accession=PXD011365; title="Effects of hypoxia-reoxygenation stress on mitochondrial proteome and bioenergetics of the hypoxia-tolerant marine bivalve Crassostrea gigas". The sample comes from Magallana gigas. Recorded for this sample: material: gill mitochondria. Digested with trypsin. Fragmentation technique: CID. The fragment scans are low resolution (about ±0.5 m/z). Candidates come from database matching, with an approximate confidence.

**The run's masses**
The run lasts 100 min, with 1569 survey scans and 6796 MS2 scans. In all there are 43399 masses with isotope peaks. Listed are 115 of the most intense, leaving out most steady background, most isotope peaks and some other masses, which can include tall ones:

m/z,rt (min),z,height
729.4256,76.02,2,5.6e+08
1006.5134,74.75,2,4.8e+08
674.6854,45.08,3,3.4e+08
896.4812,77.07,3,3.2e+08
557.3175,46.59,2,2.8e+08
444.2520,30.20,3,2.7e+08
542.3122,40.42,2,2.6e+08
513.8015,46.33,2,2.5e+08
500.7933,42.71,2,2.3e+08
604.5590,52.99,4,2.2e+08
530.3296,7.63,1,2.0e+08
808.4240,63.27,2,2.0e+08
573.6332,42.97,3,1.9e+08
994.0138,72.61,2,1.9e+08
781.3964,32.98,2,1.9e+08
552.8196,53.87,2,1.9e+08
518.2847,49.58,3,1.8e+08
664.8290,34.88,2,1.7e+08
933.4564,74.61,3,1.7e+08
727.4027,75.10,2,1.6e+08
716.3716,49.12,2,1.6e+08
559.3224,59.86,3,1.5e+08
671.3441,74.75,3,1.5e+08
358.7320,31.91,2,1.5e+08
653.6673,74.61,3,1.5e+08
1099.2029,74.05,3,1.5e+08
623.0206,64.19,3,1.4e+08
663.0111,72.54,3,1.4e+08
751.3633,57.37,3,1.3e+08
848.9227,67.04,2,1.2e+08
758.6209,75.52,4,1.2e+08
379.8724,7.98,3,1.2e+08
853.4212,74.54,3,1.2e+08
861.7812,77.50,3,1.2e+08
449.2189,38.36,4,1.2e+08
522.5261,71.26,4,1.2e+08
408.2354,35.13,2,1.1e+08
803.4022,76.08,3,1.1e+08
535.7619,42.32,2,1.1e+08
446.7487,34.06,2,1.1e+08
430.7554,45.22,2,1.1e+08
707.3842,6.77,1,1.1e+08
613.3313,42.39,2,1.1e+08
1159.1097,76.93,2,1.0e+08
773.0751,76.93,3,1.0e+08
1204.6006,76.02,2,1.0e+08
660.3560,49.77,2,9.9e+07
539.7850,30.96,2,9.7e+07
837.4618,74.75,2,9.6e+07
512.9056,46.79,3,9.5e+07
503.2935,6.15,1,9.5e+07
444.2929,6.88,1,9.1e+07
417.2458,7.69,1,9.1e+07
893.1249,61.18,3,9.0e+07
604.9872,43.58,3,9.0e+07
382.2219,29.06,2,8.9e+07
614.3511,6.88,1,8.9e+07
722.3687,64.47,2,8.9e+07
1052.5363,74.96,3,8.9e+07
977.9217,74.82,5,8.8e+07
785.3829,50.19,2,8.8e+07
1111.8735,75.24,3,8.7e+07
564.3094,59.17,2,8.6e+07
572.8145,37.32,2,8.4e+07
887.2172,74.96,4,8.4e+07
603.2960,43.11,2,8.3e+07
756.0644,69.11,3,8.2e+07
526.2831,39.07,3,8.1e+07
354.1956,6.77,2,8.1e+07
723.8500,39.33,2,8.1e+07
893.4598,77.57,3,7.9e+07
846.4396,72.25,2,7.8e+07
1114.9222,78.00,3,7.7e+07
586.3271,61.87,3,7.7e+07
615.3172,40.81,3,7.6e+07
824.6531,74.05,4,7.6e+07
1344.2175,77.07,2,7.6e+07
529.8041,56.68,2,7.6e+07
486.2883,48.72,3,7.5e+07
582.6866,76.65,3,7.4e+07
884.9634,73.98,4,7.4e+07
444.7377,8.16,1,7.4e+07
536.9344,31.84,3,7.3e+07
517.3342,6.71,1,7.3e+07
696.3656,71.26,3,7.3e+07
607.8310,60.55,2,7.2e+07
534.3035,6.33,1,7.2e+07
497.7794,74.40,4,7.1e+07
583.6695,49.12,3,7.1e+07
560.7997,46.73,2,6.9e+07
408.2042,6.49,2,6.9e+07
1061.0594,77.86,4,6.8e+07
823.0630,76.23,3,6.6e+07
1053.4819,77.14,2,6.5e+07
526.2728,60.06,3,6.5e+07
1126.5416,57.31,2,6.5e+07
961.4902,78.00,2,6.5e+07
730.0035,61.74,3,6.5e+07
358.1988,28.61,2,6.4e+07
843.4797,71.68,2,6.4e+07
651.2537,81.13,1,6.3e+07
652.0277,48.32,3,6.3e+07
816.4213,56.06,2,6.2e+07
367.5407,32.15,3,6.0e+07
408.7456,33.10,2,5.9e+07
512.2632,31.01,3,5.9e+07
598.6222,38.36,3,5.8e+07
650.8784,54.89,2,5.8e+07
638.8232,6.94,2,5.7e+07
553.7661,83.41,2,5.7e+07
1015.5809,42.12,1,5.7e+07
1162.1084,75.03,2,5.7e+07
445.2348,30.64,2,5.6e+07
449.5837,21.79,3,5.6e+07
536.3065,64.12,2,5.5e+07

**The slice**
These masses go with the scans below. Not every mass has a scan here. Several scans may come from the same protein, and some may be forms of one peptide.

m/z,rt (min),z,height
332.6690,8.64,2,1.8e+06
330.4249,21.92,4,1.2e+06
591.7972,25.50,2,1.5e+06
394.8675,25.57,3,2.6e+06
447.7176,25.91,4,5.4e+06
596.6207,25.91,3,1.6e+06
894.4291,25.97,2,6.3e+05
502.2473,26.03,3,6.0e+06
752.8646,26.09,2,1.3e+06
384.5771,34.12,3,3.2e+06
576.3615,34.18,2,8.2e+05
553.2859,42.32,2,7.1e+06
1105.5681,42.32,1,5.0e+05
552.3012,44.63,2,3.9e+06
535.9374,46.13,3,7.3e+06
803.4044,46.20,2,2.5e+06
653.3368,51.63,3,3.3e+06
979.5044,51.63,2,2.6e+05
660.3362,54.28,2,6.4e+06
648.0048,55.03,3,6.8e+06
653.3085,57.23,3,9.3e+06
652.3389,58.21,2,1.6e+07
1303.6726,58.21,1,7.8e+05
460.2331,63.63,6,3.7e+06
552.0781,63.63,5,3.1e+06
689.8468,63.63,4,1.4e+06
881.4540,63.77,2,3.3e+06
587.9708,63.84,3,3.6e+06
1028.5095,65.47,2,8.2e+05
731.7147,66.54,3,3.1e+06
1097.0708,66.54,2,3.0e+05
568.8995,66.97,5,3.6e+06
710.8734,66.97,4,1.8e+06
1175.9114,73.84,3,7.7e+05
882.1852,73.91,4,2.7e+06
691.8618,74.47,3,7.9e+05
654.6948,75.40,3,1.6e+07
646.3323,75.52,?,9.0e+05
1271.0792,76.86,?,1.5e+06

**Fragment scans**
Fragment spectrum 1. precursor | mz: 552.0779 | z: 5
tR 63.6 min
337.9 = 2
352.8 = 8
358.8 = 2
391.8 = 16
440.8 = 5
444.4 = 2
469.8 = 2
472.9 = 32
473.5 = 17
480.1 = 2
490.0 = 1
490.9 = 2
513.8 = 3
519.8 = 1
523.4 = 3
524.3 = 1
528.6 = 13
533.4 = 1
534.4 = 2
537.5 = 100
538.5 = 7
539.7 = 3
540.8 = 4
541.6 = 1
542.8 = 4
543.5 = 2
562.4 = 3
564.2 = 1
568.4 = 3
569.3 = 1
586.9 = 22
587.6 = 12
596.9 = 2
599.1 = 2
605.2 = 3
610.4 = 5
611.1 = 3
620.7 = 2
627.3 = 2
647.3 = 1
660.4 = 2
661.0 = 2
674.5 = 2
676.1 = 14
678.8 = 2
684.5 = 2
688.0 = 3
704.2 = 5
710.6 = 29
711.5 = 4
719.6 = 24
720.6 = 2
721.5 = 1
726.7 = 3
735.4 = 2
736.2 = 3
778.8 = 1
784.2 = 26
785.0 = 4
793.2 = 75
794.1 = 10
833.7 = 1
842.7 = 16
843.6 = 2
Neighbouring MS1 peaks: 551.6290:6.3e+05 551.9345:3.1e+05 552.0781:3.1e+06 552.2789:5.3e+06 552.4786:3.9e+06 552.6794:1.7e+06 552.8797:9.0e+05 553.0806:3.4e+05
Fragment annotation: 472.9 (y8²⁺) | 537.5 (y9²⁺) | 586.9 (y10²⁺) | 676.1 (b12²⁺) | 719.6 (b13²⁺) | 793.2 (b14²⁺) | 842.7 (b15²⁺) | 784.2 (b14-H2O²⁺)
Rank 1: KPNQEVSAHDIMSFVEGNVAHYKR
Probability correct: 0.90
From: Luciferin 4-monooxygenase (CGI_10013706, K1RFD4, Magallana gigas)

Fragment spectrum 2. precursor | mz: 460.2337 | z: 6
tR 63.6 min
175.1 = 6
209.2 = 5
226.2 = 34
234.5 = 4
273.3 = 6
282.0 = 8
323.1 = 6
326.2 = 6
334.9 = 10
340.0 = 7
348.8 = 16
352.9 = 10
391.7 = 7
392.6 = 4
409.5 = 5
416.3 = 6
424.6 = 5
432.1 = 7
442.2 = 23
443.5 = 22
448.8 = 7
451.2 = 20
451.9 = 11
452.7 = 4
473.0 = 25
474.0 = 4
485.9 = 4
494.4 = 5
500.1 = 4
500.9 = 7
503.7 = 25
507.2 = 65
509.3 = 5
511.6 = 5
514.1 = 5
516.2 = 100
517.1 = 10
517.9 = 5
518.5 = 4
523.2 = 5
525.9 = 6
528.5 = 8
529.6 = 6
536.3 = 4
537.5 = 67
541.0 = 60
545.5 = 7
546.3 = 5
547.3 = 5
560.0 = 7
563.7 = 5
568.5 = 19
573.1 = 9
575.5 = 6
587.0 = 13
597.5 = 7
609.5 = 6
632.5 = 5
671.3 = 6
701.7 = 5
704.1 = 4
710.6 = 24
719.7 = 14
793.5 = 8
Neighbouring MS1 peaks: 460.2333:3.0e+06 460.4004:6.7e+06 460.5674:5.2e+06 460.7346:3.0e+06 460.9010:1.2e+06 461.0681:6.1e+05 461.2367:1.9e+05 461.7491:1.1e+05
Same neutral mass as scan 1, in a different charge state and at about the same time. The peaks in common include that scan's b13²⁺, y8²⁺, y9²⁺ and y10²⁺.
Fragment annotation: 175.1 (y1) | 473.0 (y8²⁺) | 537.5 (y9²⁺) | 587.0 (y10²⁺) | 226.2 (b2) | 348.8 (b6²⁺) | 719.7 (b13²⁺) | 710.6 (b13-H2O²⁺) | 451.2 (b4-NH3 or b12³⁺)
Rank 1: KPNQEVSAHDIMSFVEGNVAHYKR
Probability correct: 0.95
From: Luciferin 4-monooxygenase (CGI_10013706, K1RFD4, Magallana gigas)

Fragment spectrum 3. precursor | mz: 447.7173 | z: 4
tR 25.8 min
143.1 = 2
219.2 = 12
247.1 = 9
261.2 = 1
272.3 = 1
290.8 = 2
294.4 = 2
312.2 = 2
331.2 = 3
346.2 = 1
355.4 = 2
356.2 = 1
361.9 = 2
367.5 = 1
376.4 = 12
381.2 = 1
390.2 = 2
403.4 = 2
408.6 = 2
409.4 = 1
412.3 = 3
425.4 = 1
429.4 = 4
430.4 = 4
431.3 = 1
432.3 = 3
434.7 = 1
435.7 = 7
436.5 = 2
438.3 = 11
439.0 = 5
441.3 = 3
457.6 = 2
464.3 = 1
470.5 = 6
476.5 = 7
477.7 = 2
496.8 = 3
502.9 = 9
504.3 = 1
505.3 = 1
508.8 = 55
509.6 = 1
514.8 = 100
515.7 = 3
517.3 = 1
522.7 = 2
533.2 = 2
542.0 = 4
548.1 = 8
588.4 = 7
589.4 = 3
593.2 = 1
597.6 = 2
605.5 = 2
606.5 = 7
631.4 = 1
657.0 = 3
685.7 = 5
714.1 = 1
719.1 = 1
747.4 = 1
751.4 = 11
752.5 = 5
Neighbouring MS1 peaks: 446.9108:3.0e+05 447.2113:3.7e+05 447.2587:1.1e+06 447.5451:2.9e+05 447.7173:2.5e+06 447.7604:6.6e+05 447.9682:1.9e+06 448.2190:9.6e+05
Fragment annotation: 588.4 (y4) | 606.5 (y9²⁺) | 657.0 (y10²⁺) | 438.3 (y10³⁺) | 514.8 (y13³⁺) | 247.1 (b2) | 508.8 (y13-H2O³⁺) | 219.2 (a2) | 589.4 (y4 M+1)
Rank 1: FVDGGTEQHTQYIHR
Probability correct: 0.99
From: Purple acid phosphatase (A0A8W8I1E7, Magallana gigas)

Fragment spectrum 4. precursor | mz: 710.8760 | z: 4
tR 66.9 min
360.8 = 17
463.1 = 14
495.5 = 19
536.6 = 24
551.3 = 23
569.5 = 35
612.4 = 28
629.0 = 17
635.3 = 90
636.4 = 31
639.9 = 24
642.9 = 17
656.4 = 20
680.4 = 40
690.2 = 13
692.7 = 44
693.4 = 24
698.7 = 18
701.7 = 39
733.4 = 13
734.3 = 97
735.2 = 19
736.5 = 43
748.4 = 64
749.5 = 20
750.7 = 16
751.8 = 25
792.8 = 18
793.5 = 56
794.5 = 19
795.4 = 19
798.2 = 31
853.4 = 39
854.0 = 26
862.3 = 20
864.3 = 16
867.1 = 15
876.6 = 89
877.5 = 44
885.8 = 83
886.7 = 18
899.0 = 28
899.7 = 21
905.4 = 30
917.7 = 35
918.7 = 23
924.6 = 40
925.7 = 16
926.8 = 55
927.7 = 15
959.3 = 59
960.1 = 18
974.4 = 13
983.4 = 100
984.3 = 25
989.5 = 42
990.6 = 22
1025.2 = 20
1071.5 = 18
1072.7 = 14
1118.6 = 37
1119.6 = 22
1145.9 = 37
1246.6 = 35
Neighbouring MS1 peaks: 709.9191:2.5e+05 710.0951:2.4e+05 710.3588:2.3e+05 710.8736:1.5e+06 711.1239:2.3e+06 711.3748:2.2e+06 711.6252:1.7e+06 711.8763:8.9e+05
Fragment annotation: 551.3 (y4) | 680.4 (y5) | 793.5 (y6) | 924.6 (y7) | 1071.5 (y8) | 629.0 (y10²⁺) | 734.3 (y12²⁺) | 798.2 (y13²⁺) | 862.3 (y14²⁺) | 926.8 (y15²⁺) | 983.4 (y16²⁺) | 698.7 (y17³⁺) | 635.3 (b5) | 748.4 (b6) | 989.5 (b8) | 495.5 (b8²⁺) | 1118.6 (b9) | 1246.6 (b10) | 736.5 (b12²⁺) | 792.8 (b13²⁺) | 885.8 (b15²⁺) | 959.3 (b16²⁺) | 1145.9 (b19²⁺) | 876.6 (b7 or b15-H2O²⁺) | 636.4 (b5 M+1) | 749.5 (b6 M+1) | 794.5 (y6 M+1) | 925.7 (y7 M+1) | 990.6 (b8 M+1) | 1119.6 (b9 M+1)
Rank 1: SRFEDIQLEQKPLGQFMLEKFEK
Probability correct: 0.99
From: Luciferin 4-monooxygenase (CGI_10013706, K1RFD4, Magallana gigas)

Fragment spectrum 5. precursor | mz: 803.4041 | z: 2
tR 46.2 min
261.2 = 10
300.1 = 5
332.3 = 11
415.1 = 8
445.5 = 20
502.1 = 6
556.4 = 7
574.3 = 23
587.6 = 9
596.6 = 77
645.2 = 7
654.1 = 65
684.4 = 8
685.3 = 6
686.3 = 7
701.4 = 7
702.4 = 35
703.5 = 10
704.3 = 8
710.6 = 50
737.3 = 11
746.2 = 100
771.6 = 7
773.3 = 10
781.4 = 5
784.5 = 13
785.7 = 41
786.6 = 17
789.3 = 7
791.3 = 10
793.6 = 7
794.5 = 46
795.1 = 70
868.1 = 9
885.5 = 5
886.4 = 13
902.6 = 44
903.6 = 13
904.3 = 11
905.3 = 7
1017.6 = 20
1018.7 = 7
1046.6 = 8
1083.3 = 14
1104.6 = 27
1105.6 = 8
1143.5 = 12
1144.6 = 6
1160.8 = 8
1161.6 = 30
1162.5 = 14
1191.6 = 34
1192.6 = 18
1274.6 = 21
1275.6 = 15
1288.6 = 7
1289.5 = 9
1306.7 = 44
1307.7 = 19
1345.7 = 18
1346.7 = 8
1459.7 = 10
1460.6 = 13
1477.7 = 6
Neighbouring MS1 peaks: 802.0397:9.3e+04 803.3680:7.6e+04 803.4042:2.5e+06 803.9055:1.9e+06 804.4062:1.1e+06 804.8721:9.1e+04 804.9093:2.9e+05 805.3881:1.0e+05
Fragment annotation: 261.2 (y2) | 332.3 (y3) | 445.5 (y4) | 574.3 (y5) | 702.4 (y6) | 902.6 (y8) | 1017.6 (y9) | 1104.6 (y10) | 1191.6 (y11) | 596.6 (y11²⁺) | 1306.7 (y12) | 654.1 (y12²⁺) | 710.6 (y13²⁺) | 746.2 (y14²⁺) | 300.1 (b3) | 415.1 (b4) | 502.1 (b5) | 704.3 (b7) | 791.3 (b8) | 904.3 (b9) | 1161.6 (b11) | 1274.6 (b12) | 1345.7 (b13) | 1459.7 (b14) | 556.4 (y5-H2O) | 684.4 (y6-H2O) | 885.5 (y8-NH3) | 1288.6 (y12-H2O) | 701.4 (y13-H2O²⁺) | 686.3 (b7-H2O) | 773.3 (b8-H2O) | 886.4 (b9-H2O) | 1143.5 (b11-H2O) | 794.5 (prec-H2O²⁺) | 703.5 (y6 M+1) | 903.6 (y8 M+1) | 905.3 (b9 M+1) | 1018.7 (y9 M+1) | 1105.6 (y10 M+1) | 1162.5 (b11 M+1) | 1192.6 (y11 M+1) | 1275.6 (b12 M+1) | 1307.7 (y12 M+1) | 1346.7 (b13 M+1)
Rank 1: DAIDSSDSLKELANK
Probability correct: 0.99
From: Luciferin 4-monooxygenase (CGI_10013706, K1RFD4, Magallana gigas)

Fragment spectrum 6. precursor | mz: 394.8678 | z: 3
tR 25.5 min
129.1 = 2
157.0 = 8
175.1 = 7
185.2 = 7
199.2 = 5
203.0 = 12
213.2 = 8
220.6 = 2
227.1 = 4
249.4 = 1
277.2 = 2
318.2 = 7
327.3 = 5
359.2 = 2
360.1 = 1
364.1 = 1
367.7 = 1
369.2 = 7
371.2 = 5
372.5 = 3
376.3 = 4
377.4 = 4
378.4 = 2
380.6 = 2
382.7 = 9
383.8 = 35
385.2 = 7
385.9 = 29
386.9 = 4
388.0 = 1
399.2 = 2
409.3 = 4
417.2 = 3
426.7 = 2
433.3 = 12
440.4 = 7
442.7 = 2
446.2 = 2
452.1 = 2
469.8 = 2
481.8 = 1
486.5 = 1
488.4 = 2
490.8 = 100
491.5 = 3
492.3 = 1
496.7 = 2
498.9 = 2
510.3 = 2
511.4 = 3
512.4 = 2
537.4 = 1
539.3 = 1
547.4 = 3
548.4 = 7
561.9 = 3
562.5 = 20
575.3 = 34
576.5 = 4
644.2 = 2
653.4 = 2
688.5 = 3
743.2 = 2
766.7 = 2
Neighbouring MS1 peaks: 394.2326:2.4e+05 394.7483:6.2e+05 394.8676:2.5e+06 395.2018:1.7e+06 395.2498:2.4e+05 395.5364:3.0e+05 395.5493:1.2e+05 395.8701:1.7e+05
Fragment annotation: 369.2 (y3) | 440.4 (y4) | 327.3 (y6²⁺) | 383.8 (y7²⁺) | 433.3 (y8²⁺) | 490.8 (y9²⁺) | 548.4 (y10²⁺) | 203.0 (b2) | 318.2 (b3) | 417.2 (b4) | 644.2 (b6) | 157.0 (y1-H2O or y2²⁺)
Rank 1: SDDVINVAGHR
Probability correct: 0.99
From: Acyl-CoA synthetase short-chain family member 3, mitochondrial (A0A8W8N0W1, Magallana gigas)

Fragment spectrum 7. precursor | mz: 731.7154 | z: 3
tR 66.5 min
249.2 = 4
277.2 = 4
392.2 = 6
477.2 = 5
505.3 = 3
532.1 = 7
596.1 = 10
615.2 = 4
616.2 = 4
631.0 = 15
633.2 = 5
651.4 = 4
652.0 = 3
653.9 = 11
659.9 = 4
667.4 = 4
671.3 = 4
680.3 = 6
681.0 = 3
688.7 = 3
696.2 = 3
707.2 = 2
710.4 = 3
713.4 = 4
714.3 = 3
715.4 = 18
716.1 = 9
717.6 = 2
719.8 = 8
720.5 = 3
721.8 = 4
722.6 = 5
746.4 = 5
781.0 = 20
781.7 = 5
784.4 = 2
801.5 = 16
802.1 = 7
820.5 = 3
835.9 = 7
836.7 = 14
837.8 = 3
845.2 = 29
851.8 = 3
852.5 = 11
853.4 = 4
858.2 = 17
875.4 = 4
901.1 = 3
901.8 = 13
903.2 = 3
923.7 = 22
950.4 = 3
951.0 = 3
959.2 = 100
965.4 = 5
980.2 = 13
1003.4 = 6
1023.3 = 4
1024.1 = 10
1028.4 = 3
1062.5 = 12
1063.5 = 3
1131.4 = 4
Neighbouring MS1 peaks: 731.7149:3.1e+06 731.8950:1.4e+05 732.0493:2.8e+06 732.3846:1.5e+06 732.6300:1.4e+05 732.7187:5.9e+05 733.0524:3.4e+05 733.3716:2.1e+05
Fragment annotation: 667.4 (y5) | 852.5 (y7) | 965.4 (y8) | 1062.5 (y9) | 596.1 (y10²⁺) | 659.9 (y11²⁺) | 781.0 (y13²⁺) | 845.2 (y14²⁺) | 901.8 (y15²⁺) | 959.2 (y16²⁺) | 277.2 (b2) | 392.2 (b3) | 505.3 (b4) | 633.2 (b5) | 746.4 (b6) | 875.4 (b7) | 1003.4 (b8) | 1131.4 (b9) | 671.3 (b11²⁺) | 715.4 (y12-H2O²⁺) | 616.2 (b5-NH3) | 858.2 (b7-NH3) | 853.4 (y7 M+1) | 1063.5 (y9 M+1)
Rank 1: FEDIQLEQKPLGQFMLEK
Probability correct: 0.99
From: Luciferin 4-monooxygenase (CGI_10013706, K1RFD4, Magallana gigas)

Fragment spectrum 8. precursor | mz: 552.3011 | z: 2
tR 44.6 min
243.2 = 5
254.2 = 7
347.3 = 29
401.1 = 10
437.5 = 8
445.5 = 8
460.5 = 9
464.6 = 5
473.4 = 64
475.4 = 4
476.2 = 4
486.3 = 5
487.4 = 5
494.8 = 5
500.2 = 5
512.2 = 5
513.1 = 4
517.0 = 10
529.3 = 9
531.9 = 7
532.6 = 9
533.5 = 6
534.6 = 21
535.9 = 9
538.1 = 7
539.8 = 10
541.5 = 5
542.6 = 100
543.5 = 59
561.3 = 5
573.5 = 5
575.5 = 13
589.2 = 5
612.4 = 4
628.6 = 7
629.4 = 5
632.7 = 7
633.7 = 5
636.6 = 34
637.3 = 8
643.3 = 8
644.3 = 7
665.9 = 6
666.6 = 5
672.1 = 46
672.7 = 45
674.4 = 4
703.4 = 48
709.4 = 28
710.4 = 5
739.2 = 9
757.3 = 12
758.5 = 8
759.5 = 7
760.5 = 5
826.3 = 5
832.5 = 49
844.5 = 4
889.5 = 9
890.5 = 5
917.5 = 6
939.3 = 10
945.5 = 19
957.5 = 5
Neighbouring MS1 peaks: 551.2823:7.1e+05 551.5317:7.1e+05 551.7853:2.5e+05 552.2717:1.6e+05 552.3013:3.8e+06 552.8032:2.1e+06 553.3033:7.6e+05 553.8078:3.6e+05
Fragment annotation: 347.3 (y3) | 460.5 (y4) | 575.5 (y5) | 703.4 (y6) | 832.5 (y7) | 945.5 (y8) | 473.4 (y8²⁺) | 517.0 (y9²⁺) | 401.1 (b4) | 529.3 (b5) | 757.3 (b7) | 844.5 (b8) | 957.5 (b9) | 243.2 (y2-NH3) | 254.2 (b3-H2O) | 512.2 (b5-NH3) | 826.3 (b8-H2O)
Rank 1: ASLEQDLSIK
Probability correct: 0.99
From: Tektin (A0A8W8IGH4, Magallana gigas)

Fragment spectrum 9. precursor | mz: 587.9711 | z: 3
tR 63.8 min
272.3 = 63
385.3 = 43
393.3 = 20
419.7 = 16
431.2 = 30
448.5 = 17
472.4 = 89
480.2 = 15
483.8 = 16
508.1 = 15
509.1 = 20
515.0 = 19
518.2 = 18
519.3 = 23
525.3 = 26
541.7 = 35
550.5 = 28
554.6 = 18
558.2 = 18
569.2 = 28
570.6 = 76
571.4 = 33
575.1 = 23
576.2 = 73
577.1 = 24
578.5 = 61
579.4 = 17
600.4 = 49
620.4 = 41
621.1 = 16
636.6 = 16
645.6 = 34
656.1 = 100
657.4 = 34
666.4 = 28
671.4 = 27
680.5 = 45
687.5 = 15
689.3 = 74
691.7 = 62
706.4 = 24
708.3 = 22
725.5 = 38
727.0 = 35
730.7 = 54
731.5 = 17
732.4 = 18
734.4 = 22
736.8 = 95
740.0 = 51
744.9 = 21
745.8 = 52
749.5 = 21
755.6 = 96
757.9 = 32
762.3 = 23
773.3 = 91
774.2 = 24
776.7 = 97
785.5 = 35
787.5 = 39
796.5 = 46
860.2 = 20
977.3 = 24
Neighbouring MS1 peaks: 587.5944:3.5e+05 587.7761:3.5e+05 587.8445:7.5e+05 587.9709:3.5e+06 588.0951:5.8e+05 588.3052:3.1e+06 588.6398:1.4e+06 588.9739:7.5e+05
Fragment annotation: 272.3 (y2) | 385.3 (y3) | 472.4 (y4) | 600.4 (y5) | 671.4 (y6) | 785.5 (y7) | 393.3 (y7²⁺) | 515.0 (y10²⁺) | 666.4 (y13²⁺) | 740.0 (y14²⁺) | 796.5 (y15²⁺) | 734.4 (b7) | 689.3 (b14²⁺) | 745.8 (b15²⁺) | 706.4 (a7)
Rank 1: VALFGDMGSVNAQSLPR
Probability correct: 0.99
From: Purple acid phosphatase (A0A8W8I1E7, Magallana gigas)

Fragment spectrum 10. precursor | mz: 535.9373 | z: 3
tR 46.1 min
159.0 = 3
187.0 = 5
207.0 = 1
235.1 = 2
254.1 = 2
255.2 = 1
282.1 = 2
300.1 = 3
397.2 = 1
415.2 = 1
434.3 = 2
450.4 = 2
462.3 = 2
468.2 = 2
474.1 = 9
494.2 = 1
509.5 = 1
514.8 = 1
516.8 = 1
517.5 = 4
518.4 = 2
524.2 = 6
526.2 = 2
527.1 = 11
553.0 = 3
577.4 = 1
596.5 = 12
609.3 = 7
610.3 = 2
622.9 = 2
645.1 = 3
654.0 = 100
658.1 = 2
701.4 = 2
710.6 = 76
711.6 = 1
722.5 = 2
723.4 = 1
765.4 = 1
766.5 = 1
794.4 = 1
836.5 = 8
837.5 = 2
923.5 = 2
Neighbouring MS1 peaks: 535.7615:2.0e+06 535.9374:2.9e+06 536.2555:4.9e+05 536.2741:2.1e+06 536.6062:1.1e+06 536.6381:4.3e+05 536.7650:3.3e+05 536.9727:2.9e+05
Same neutral mass as scan 5, at another charge and at about the same time. Recurring here: that scan's b3, y11²⁺, y12²⁺ and y13²⁺.
Fragment annotation: 553.0 (y10²⁺) | 596.5 (y11²⁺) | 654.0 (y12²⁺) | 710.6 (y13²⁺) | 187.0 (b2) | 300.1 (b3) | 159.0 (a2) | 474.1 (y13³⁺ or a5)
Rank 1: DAIDSSDSLKELANK
Probability correct: 0.90
From: Luciferin 4-monooxygenase (CGI_10013706, K1RFD4, Magallana gigas)

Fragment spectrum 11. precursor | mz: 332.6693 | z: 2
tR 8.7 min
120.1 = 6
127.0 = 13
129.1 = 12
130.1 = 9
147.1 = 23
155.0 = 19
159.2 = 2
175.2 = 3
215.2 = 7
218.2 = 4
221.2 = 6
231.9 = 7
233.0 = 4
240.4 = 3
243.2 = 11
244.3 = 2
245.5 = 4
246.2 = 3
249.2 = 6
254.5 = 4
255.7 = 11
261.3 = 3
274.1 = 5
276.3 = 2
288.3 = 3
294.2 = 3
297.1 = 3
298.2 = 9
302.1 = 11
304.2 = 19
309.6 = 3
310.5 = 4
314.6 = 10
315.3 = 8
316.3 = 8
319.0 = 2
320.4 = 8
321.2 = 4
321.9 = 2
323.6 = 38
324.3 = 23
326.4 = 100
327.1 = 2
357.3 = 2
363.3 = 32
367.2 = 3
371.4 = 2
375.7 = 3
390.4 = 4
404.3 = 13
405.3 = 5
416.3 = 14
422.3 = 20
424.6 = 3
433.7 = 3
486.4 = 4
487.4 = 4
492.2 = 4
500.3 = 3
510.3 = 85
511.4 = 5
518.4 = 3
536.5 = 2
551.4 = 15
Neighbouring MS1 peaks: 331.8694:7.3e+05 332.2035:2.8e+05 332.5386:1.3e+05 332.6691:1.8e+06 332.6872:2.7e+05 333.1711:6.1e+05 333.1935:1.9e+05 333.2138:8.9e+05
Fragment annotation: no assignments
Rank 1: none found

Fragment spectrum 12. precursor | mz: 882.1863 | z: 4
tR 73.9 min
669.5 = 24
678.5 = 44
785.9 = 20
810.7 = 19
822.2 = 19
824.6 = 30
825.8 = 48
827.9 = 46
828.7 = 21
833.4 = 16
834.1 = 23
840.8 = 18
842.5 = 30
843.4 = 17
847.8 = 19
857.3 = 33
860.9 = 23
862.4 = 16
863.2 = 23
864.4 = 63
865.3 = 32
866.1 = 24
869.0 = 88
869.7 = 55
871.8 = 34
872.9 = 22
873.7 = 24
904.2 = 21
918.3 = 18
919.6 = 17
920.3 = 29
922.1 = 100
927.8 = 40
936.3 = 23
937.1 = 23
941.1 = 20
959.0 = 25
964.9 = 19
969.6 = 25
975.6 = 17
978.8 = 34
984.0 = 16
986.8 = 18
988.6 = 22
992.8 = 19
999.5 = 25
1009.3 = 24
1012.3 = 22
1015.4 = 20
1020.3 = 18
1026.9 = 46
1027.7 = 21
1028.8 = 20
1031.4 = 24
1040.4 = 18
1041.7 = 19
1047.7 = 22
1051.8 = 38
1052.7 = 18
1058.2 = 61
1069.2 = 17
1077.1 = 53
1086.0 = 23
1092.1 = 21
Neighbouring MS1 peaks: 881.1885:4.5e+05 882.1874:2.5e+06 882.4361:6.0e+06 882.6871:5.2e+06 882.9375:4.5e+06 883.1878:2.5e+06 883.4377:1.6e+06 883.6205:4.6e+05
Fragment annotation: 827.9 (y16²⁺) | 871.8 (y17²⁺) | 922.1 (y18²⁺) | 978.8 (y19²⁺) | 678.5 (b12²⁺)
Rank 1: HPMVSNFDLSNLNTITSGAAPLGEGLTHEVM(ox)TR
Probability correct: 0.90
From: Luciferin 4-monooxygenase (CGI_10013706, K1RFD4, Magallana gigas)

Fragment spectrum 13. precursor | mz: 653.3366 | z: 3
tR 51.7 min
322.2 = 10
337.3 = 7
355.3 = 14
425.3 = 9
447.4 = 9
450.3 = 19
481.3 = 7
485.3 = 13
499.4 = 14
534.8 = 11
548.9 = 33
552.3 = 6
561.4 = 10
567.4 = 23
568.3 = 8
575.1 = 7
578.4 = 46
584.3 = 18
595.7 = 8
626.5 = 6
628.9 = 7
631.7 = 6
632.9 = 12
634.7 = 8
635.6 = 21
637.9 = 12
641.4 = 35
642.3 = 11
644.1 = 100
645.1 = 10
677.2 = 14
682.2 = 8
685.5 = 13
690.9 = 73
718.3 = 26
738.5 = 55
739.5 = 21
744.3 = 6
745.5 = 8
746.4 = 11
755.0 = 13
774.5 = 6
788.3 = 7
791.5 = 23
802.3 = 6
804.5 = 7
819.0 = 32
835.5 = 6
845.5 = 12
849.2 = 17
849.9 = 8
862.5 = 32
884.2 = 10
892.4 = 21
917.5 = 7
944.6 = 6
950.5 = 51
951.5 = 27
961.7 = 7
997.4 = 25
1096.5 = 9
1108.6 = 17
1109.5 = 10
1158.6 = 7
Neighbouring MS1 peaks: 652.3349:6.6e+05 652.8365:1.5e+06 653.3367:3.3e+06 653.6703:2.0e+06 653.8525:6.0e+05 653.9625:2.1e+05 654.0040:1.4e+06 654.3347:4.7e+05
Fragment annotation: 322.2 (y2) | 450.3 (y3) | 578.4 (y4) | 677.2 (y5) | 791.5 (y6) | 862.5 (y7) | 961.7 (y8) | 634.7 (y16³⁺) | 997.4 (b9) | 499.4 (b9²⁺) | 1096.5 (b10) | 548.9 (b10²⁺) | 584.3 (b11²⁺) | 641.4 (b12²⁺) | 690.9 (b13²⁺) | 755.0 (b14²⁺) | 819.0 (b15²⁺) | 561.4 (y4-NH3) | 774.5 (y6-NH3) | 845.5 (y7-NH3) | 944.6 (y8-NH3) | 892.4 (b16²⁺ or y15-H2O²⁺)
Rank 1: GVM(ox)LTHDNIVANVQQFR
Probability correct: 0.98
From: Luciferin 4-monooxygenase (CGI_10013706, K1RFD4, Magallana gigas)

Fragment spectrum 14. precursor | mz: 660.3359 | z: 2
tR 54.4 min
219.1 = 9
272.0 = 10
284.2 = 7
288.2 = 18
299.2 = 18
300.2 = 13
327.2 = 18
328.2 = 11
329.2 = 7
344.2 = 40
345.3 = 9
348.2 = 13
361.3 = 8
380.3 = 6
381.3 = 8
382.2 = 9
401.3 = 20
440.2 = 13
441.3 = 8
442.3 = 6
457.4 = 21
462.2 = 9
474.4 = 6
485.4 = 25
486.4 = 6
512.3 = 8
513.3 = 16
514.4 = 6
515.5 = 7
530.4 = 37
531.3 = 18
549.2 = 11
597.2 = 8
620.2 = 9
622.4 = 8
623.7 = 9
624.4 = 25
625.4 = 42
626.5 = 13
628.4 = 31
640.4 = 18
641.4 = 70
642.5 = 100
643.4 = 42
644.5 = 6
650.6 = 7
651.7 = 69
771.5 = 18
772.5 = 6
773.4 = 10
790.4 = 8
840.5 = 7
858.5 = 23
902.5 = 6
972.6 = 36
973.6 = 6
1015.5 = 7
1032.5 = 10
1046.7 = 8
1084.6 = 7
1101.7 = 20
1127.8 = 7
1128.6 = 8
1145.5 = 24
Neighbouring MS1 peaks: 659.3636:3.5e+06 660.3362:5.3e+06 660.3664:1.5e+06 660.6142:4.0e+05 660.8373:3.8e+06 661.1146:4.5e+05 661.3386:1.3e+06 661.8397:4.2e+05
Fragment annotation: 288.2 (y2) | 401.3 (y3) | 530.4 (y4) | 771.5 (y6) | 858.5 (y7) | 972.6 (y8) | 1101.7 (y9) | 219.1 (b2) | 348.2 (b3) | 462.2 (b4) | 549.2 (b5) | 790.4 (b7) | 1032.5 (b9) | 1145.5 (b10) | 512.3 (y4-H2O) | 513.3 (y4-NH3) | 640.4 (y5-H2O) | 641.4 (y5-NH3) | 840.5 (y7-H2O) | 1084.6 (y9-NH3) | 902.5 (b8-NH3) | 1015.5 (b9-NH3) | 1128.6 (b10-NH3) | 651.7 (prec-H2O²⁺) | 514.4 (y4-NH3 M+1) | 973.6 (y8 M+1)
Rank 1: M(ox)AENSLQELLR
Probability correct: 0.99
From: Tektin (A0A8W8IGH4, Magallana gigas)

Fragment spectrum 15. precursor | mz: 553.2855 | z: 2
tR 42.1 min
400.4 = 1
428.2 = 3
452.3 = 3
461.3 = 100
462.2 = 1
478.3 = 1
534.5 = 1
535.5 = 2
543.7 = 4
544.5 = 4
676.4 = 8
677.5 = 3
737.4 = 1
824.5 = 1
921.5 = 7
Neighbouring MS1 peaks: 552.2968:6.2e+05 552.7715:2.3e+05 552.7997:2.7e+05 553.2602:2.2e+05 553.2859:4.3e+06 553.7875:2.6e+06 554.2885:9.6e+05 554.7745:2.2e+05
Fragment annotation: 478.3 (y4) | 921.5 (y9) | 461.3 (y9²⁺) | 452.3 (y9-H2O²⁺) | 544.5 (prec-H2O²⁺)
Rank 1: ALPSGSDFGVR
Probability correct: 0.90
From: Purple acid phosphatase (A0A8W8I1E7, Magallana gigas)

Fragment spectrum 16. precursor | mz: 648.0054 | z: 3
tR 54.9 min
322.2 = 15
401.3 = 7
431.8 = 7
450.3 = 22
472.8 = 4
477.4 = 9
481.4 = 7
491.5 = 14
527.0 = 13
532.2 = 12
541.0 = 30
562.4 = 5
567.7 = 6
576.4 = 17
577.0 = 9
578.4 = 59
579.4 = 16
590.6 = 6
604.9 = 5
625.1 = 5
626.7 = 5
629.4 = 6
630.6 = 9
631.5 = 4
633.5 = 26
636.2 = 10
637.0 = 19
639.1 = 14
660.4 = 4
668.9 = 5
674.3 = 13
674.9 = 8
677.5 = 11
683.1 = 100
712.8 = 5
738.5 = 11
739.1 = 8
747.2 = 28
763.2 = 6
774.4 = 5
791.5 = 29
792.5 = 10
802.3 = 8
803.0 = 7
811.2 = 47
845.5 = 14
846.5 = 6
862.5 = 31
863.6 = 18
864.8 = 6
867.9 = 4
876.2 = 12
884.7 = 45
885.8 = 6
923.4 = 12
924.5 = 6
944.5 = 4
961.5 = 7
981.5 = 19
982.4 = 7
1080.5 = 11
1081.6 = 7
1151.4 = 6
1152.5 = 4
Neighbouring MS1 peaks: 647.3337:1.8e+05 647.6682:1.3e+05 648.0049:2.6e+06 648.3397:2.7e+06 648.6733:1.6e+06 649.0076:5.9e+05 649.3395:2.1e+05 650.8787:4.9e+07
Compared with scan 13, the neutral mass is about 15.99 Da lighter. Recurring here: scan 13's y2, y3, y4, y5, y6, y7 and y8. Shifted by that mass, divided by the ion's charge: scan 13's b9 to 981.5, b9²⁺ to 491.5, b10 to 1080.5, b10²⁺ to 541.0, b11²⁺ to 576.4.
Fragment annotation: 322.2 (y2) | 450.3 (y3) | 578.4 (y4) | 677.5 (y5) | 791.5 (y6) | 862.5 (y7) | 431.8 (y7²⁺) | 961.5 (y8) | 481.4 (y8²⁺) | 401.3 (b4) | 981.5 (b9) | 491.5 (b9²⁺) | 1080.5 (b10) | 541.0 (b10²⁺) | 576.4 (b11²⁺) | 633.5 (b12²⁺) | 683.1 (b13²⁺) | 747.2 (b14²⁺) | 811.2 (b15²⁺) | 884.7 (b16²⁺) | 660.4 (y5-NH3) | 774.4 (y6-NH3) | 845.5 (y7-NH3) | 944.5 (y8-NH3) | 579.4 (y4 M+1) | 792.5 (y6 M+1) | 846.5 (y7-NH3 M+1) | 863.6 (y7 M+1) | 982.4 (b9 M+1) | 1081.6 (b10 M+1)
Rank 1: GVMLTHDNIVANVQQFR
Probability correct: 0.99
From: Luciferin 4-monooxygenase (CGI_10013706, K1RFD4, Magallana gigas)

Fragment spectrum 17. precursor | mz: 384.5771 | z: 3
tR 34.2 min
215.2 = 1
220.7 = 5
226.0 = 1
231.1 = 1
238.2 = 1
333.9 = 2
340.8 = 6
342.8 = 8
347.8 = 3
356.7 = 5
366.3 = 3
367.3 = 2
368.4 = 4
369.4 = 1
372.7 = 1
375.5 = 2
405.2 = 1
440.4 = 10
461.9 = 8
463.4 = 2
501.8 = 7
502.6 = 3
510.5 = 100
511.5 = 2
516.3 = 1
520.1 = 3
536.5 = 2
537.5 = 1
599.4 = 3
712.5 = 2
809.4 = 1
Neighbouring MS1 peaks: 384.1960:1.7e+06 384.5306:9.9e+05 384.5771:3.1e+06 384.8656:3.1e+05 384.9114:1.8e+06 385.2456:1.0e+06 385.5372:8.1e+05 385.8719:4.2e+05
Fragment annotation: 440.4 (y4) | 220.7 (y4²⁺) | 463.4 (y8²⁺) | 520.1 (y9²⁺) | 599.4 (b5) | 712.5 (b6) | 356.7 (b6²⁺) | 536.5 (y5-NH3) | 366.3 (b3-NH3) | 347.8 (b6-H2O²⁺) | 537.5 (y5-NH3 M+1)
Rank 1: ILRESLPKPV
Probability correct: 0.99
From: Luciferin 4-monooxygenase (CGI_10013706, K1RFD4, Magallana gigas)

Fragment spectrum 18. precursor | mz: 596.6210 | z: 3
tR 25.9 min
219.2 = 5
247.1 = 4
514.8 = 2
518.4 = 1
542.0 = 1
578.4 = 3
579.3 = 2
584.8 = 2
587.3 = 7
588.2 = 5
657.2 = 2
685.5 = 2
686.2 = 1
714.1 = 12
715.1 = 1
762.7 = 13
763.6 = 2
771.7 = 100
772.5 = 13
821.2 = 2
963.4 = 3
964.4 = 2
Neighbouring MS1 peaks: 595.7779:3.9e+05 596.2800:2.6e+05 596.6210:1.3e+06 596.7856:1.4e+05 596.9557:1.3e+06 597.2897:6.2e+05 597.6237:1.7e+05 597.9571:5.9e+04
Fragment annotation: 685.5 (y11²⁺) | 714.1 (y12²⁺) | 771.7 (y13²⁺) | 821.2 (y14²⁺) | 247.1 (b2) | 219.2 (a2) | 762.7 (y13-H2O²⁺ or y13-NH3²⁺)
Rank 1: FVDGGTEQHTQYIHR
Probability correct: 0.99
From: Purple acid phosphatase (A0A8W8I1E7, Magallana gigas)

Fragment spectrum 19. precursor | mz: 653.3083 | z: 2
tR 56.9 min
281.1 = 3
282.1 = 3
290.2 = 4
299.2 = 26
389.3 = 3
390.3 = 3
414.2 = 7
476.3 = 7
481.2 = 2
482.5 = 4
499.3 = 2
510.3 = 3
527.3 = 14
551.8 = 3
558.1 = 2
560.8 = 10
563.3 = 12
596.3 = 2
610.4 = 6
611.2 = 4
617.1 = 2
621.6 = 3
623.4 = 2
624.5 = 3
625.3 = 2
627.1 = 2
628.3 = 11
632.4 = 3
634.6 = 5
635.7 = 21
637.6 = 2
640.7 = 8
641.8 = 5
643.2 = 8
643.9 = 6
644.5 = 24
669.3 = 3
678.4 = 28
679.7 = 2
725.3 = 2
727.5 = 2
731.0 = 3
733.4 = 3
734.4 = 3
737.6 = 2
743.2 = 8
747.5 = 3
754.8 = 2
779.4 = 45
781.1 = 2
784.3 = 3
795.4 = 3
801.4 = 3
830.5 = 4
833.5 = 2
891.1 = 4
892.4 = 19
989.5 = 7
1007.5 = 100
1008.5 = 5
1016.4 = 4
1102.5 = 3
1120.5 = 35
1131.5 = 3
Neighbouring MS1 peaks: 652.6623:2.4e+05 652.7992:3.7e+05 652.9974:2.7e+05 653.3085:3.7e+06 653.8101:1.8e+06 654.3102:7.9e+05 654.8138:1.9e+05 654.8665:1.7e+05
Fragment annotation: 290.2 (y2) | 476.3 (y3) | 563.3 (y4) | 678.4 (y5) | 779.4 (y6) | 892.4 (y7) | 1007.5 (y8) | 1120.5 (y9) | 560.8 (y9²⁺) | 596.3 (y10²⁺) | 299.2 (b3) | 414.2 (b4) | 527.3 (b5) | 628.3 (b6) | 830.5 (b8) | 1016.4 (b9) | 1131.5 (b10) | 989.5 (y8-H2O) | 1102.5 (y9-H2O) | 281.1 (b3-H2O) | 282.1 (b3-NH3) | 510.3 (b5-NH3) | 610.4 (b6-H2O) | 499.3 (a5) | 644.5 (prec-H2O²⁺) | 1008.5 (y8 M+1)
Rank 1: NAIDLTDSWDR
Probability correct: 0.99
From: Alpha-galactosidase (CGI_10028541, K1Q336, Magallana gigas)

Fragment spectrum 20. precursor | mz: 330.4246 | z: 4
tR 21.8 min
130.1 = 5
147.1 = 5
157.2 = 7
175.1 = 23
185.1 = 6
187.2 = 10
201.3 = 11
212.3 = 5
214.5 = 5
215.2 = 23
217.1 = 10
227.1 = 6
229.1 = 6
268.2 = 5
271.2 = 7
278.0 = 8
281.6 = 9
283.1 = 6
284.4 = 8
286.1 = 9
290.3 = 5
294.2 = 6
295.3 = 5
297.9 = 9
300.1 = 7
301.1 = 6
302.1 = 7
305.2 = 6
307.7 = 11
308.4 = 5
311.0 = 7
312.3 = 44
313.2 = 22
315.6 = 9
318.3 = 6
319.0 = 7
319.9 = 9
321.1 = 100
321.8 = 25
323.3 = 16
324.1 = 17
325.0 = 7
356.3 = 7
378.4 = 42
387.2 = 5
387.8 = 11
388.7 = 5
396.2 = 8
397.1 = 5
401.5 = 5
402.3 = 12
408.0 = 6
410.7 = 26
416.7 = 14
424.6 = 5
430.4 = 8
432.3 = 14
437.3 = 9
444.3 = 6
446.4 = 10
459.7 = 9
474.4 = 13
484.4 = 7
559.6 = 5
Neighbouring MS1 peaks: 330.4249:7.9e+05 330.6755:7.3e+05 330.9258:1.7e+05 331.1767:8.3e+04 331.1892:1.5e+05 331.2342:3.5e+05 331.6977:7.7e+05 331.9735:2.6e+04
Fragment annotation: no assignments
Rank 1: not identified

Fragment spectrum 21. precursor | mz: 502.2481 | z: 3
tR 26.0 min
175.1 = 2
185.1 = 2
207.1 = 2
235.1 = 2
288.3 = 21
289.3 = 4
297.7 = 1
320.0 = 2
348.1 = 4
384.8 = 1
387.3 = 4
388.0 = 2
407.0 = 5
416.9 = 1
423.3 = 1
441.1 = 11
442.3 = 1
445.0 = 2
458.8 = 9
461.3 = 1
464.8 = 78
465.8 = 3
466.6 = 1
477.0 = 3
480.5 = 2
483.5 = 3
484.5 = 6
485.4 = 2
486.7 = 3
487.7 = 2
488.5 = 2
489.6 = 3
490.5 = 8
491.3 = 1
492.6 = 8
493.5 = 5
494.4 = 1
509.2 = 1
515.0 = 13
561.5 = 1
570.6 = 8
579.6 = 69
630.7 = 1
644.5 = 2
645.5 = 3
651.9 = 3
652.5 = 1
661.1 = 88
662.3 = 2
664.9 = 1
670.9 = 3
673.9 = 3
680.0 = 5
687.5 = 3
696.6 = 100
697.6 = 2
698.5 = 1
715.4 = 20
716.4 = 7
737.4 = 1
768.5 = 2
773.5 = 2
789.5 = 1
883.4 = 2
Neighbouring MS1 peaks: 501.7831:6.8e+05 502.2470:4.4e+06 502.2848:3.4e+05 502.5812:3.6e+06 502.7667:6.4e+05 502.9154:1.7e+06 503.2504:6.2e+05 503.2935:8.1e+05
Fragment annotation: 483.5 (y4) | 407.0 (y7²⁺) | 515.0 (y9²⁺) | 579.6 (y10²⁺) | 661.1 (y11²⁺) | 441.1 (y11³⁺) | 696.6 (y12²⁺) | 185.1 (b2) | 348.1 (b3) | 644.5 (b11²⁺) | 680.0 (b12²⁺) | 570.6 (y10-H2O²⁺) | 458.8 (y12-H2O³⁺)
Rank 1: (ac)-AAYETDVETHKAK
Probability correct: 0.99
From: Transporter (A0A8W8I280, Magallana gigas)

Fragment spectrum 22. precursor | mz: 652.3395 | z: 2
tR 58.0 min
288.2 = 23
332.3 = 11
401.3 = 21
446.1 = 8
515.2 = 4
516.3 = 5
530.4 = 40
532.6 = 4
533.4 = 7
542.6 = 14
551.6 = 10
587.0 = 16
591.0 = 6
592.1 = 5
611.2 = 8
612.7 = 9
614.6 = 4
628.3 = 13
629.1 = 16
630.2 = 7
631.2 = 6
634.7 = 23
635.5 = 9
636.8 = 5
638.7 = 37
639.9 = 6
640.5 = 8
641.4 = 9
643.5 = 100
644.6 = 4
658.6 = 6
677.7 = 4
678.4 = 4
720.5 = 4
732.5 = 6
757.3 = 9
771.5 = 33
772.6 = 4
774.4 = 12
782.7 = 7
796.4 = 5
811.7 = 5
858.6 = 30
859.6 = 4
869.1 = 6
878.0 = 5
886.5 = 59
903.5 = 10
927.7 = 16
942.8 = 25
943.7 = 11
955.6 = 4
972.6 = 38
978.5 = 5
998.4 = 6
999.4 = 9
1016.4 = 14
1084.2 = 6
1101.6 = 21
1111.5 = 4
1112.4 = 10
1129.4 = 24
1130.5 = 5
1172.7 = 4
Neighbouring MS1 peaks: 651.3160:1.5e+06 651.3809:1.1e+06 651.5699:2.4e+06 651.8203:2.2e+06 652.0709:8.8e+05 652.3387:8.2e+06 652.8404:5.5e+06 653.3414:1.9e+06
Against scan 14, the neutral mass is about 15.99 Da lighter. Recurring here: scan 14's y2, y3, y4, y6, y7, y8 and y9. Moved by the same mass: scan 14's b3 to 332.3, b5 to 533.4, b7 to 774.4, b9 to 1016.4.
Fragment annotation: 288.2 (y2) | 401.3 (y3) | 530.4 (y4) | 658.6 (y5) | 771.5 (y6) | 858.6 (y7) | 972.6 (y8) | 1101.6 (y9) | 551.6 (y9²⁺) | 1172.7 (y10) | 587.0 (y10²⁺) | 332.3 (b3) | 533.4 (b5) | 774.4 (b7) | 903.5 (b8) | 1016.4 (b9) | 640.5 (y5-H2O) | 641.4 (y5-NH3) | 955.6 (y8-NH3) | 542.6 (y9-H2O²⁺) | 515.2 (b5-H2O) | 516.3 (b5-NH3) | 628.3 (b6-H2O) | 757.3 (b7-NH3) | 886.5 (b8-NH3) | 998.4 (b9-H2O) | 999.4 (b9-NH3) | 1111.5 (b10-H2O) | 643.5 (prec-H2O²⁺) | 772.6 (y6 M+1) | 859.6 (y7 M+1)
Rank 1: MAENSLQELLR
Probability correct: 0.99
From: Tektin (A0A8W8IGH4, Magallana gigas)

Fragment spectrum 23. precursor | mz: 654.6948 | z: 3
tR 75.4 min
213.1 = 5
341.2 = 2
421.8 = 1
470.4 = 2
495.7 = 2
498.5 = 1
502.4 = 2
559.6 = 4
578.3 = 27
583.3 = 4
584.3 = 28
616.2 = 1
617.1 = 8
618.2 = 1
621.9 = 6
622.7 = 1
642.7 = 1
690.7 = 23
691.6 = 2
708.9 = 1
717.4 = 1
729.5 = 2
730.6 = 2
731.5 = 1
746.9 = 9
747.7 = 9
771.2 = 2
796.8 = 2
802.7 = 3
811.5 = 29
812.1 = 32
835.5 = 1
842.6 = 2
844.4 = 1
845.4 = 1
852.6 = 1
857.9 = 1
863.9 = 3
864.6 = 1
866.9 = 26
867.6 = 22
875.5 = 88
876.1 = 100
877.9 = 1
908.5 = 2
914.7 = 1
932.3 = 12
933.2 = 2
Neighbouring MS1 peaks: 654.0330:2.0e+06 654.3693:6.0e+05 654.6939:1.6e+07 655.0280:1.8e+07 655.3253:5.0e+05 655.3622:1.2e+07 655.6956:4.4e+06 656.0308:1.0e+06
Fragment annotation: 559.6 (y9²⁺) | 690.7 (y11²⁺) | 746.9 (y12²⁺) | 811.5 (y13²⁺) | 875.5 (y14²⁺) | 584.3 (y14³⁺) | 932.3 (y15²⁺) | 621.9 (y15³⁺) | 213.1 (b2) | 341.2 (b3) | 583.3 (b5) | 578.3 (y14-H2O³⁺ or y14-NH3³⁺) | 617.1 (y10²⁺ or b10²⁺) | 866.9 (y14-NH3²⁺ or y14-H2O²⁺)
Rank 1: VLQEIFDMEKNIELLK
Probability correct: 0.99
From: Tektin (A0A8W8IGH4, Magallana gigas)

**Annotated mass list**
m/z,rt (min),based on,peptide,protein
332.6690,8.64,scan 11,not assigned,-
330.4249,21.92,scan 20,not assigned,-
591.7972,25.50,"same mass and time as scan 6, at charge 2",SDDVINVAGHR,"Acyl-CoA synthetase short-chain family member 3, mitochondrial (A0A8W8N0W1)"
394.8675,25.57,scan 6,SDDVINVAGHR,"Acyl-CoA synthetase short-chain family member 3, mitochondrial (A0A8W8N0W1)"
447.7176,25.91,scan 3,FVDGGTEQHTQYIHR,Purple acid phosphatase (A0A8W8I1E7)
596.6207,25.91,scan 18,FVDGGTEQHTQYIHR,Purple acid phosphatase (A0A8W8I1E7)
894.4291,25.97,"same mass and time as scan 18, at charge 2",FVDGGTEQHTQYIHR,Purple acid phosphatase (A0A8W8I1E7)
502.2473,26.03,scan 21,(ac)-AAYETDVETHKAK,Transporter (A0A8W8I280)
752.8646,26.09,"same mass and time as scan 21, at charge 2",(ac)-AAYETDVETHKAK,Transporter (A0A8W8I280)
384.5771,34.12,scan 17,ILRESLPKPV,Luciferin 4-monooxygenase (K1RFD4)
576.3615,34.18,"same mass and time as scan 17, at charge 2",ILRESLPKPV,Luciferin 4-monooxygenase (K1RFD4)
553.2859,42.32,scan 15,ALPSGSDFGVR,Purple acid phosphatase (A0A8W8I1E7)
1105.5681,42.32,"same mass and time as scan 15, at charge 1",ALPSGSDFGVR,Purple acid phosphatase (A0A8W8I1E7)
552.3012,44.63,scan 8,ASLEQDLSIK,Tektin (A0A8W8IGH4)
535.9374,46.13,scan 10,DAIDSSDSLKELANK,Luciferin 4-monooxygenase (K1RFD4)
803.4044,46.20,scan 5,DAIDSSDSLKELANK,Luciferin 4-monooxygenase (K1RFD4)
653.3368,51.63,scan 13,GVM(ox)LTHDNIVANVQQFR,Luciferin 4-monooxygenase (K1RFD4)
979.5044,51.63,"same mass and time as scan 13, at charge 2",GVM(ox)LTHDNIVANVQQFR,Luciferin 4-monooxygenase (K1RFD4)
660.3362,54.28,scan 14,M(ox)AENSLQELLR,Tektin (A0A8W8IGH4)
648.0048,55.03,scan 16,GVMLTHDNIVANVQQFR,Luciferin 4-monooxygenase (K1RFD4)
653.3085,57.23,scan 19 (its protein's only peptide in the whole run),NAIDLTDSWDR,Alpha-galactosidase (K1Q336) (rests on one peptide)
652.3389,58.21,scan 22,MAENSLQELLR,Tektin (A0A8W8IGH4)
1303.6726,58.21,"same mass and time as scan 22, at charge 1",MAENSLQELLR,Tektin (A0A8W8IGH4)
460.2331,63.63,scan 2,KPNQEVSAHDIMSFVEGNVAHYKR,Luciferin 4-monooxygenase (K1RFD4)
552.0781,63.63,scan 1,KPNQEVSAHDIMSFVEGNVAHYKR,Luciferin 4-monooxygenase (K1RFD4)
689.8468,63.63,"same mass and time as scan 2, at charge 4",KPNQEVSAHDIMSFVEGNVAHYKR,Luciferin 4-monooxygenase (K1RFD4)
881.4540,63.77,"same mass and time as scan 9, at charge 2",VALFGDMGSVNAQSLPR,Purple acid phosphatase (A0A8W8I1E7)
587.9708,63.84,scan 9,VALFGDMGSVNAQSLPR,Purple acid phosphatase (A0A8W8I1E7)
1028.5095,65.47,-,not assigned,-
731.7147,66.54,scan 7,FEDIQLEQKPLGQFMLEK,Luciferin 4-monooxygenase (K1RFD4)
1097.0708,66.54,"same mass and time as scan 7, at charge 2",FEDIQLEQKPLGQFMLEK,Luciferin 4-monooxygenase (K1RFD4)
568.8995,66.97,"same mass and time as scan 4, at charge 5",SRFEDIQLEQKPLGQFMLEKFEK,Luciferin 4-monooxygenase (K1RFD4)
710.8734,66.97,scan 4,SRFEDIQLEQKPLGQFMLEKFEK,Luciferin 4-monooxygenase (K1RFD4)
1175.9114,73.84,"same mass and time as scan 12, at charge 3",HPMVSNFDLSNLNTITSGAAPLGEGLTHEVM(ox)TR,Luciferin 4-monooxygenase (K1RFD4)
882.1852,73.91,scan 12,HPMVSNFDLSNLNTITSGAAPLGEGLTHEVM(ox)TR,Luciferin 4-monooxygenase (K1RFD4)
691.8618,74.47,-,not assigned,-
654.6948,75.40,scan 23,VLQEIFDMEKNIELLK,Tektin (A0A8W8IGH4)
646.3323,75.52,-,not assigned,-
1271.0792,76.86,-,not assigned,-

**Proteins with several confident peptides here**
- Scans 1, 2, 4, 5, 7, 10, 12, 13, 16 and 17: 7 peptides of Luciferin 4-monooxygenase (CGI_10013706, K1RFD4, Magallana gigas). These scans cover residues 52-74, 177-191, 242-258, 331-363, 519-542 and 565-574 of its 574 residues.
- Scans 3, 9, 15 and 18: 3 peptides of Purple acid phosphatase (A0A8W8I1E7, Magallana gigas). These scans cover residues 73-87 and 117-144 of its 433 residues.
- Scans 8, 14, 22 and 23: 3 peptides of Tektin (A0A8W8IGH4, Magallana gigas). These scans cover residues 402-417, 474-484 and 487-496 of its 523 residues.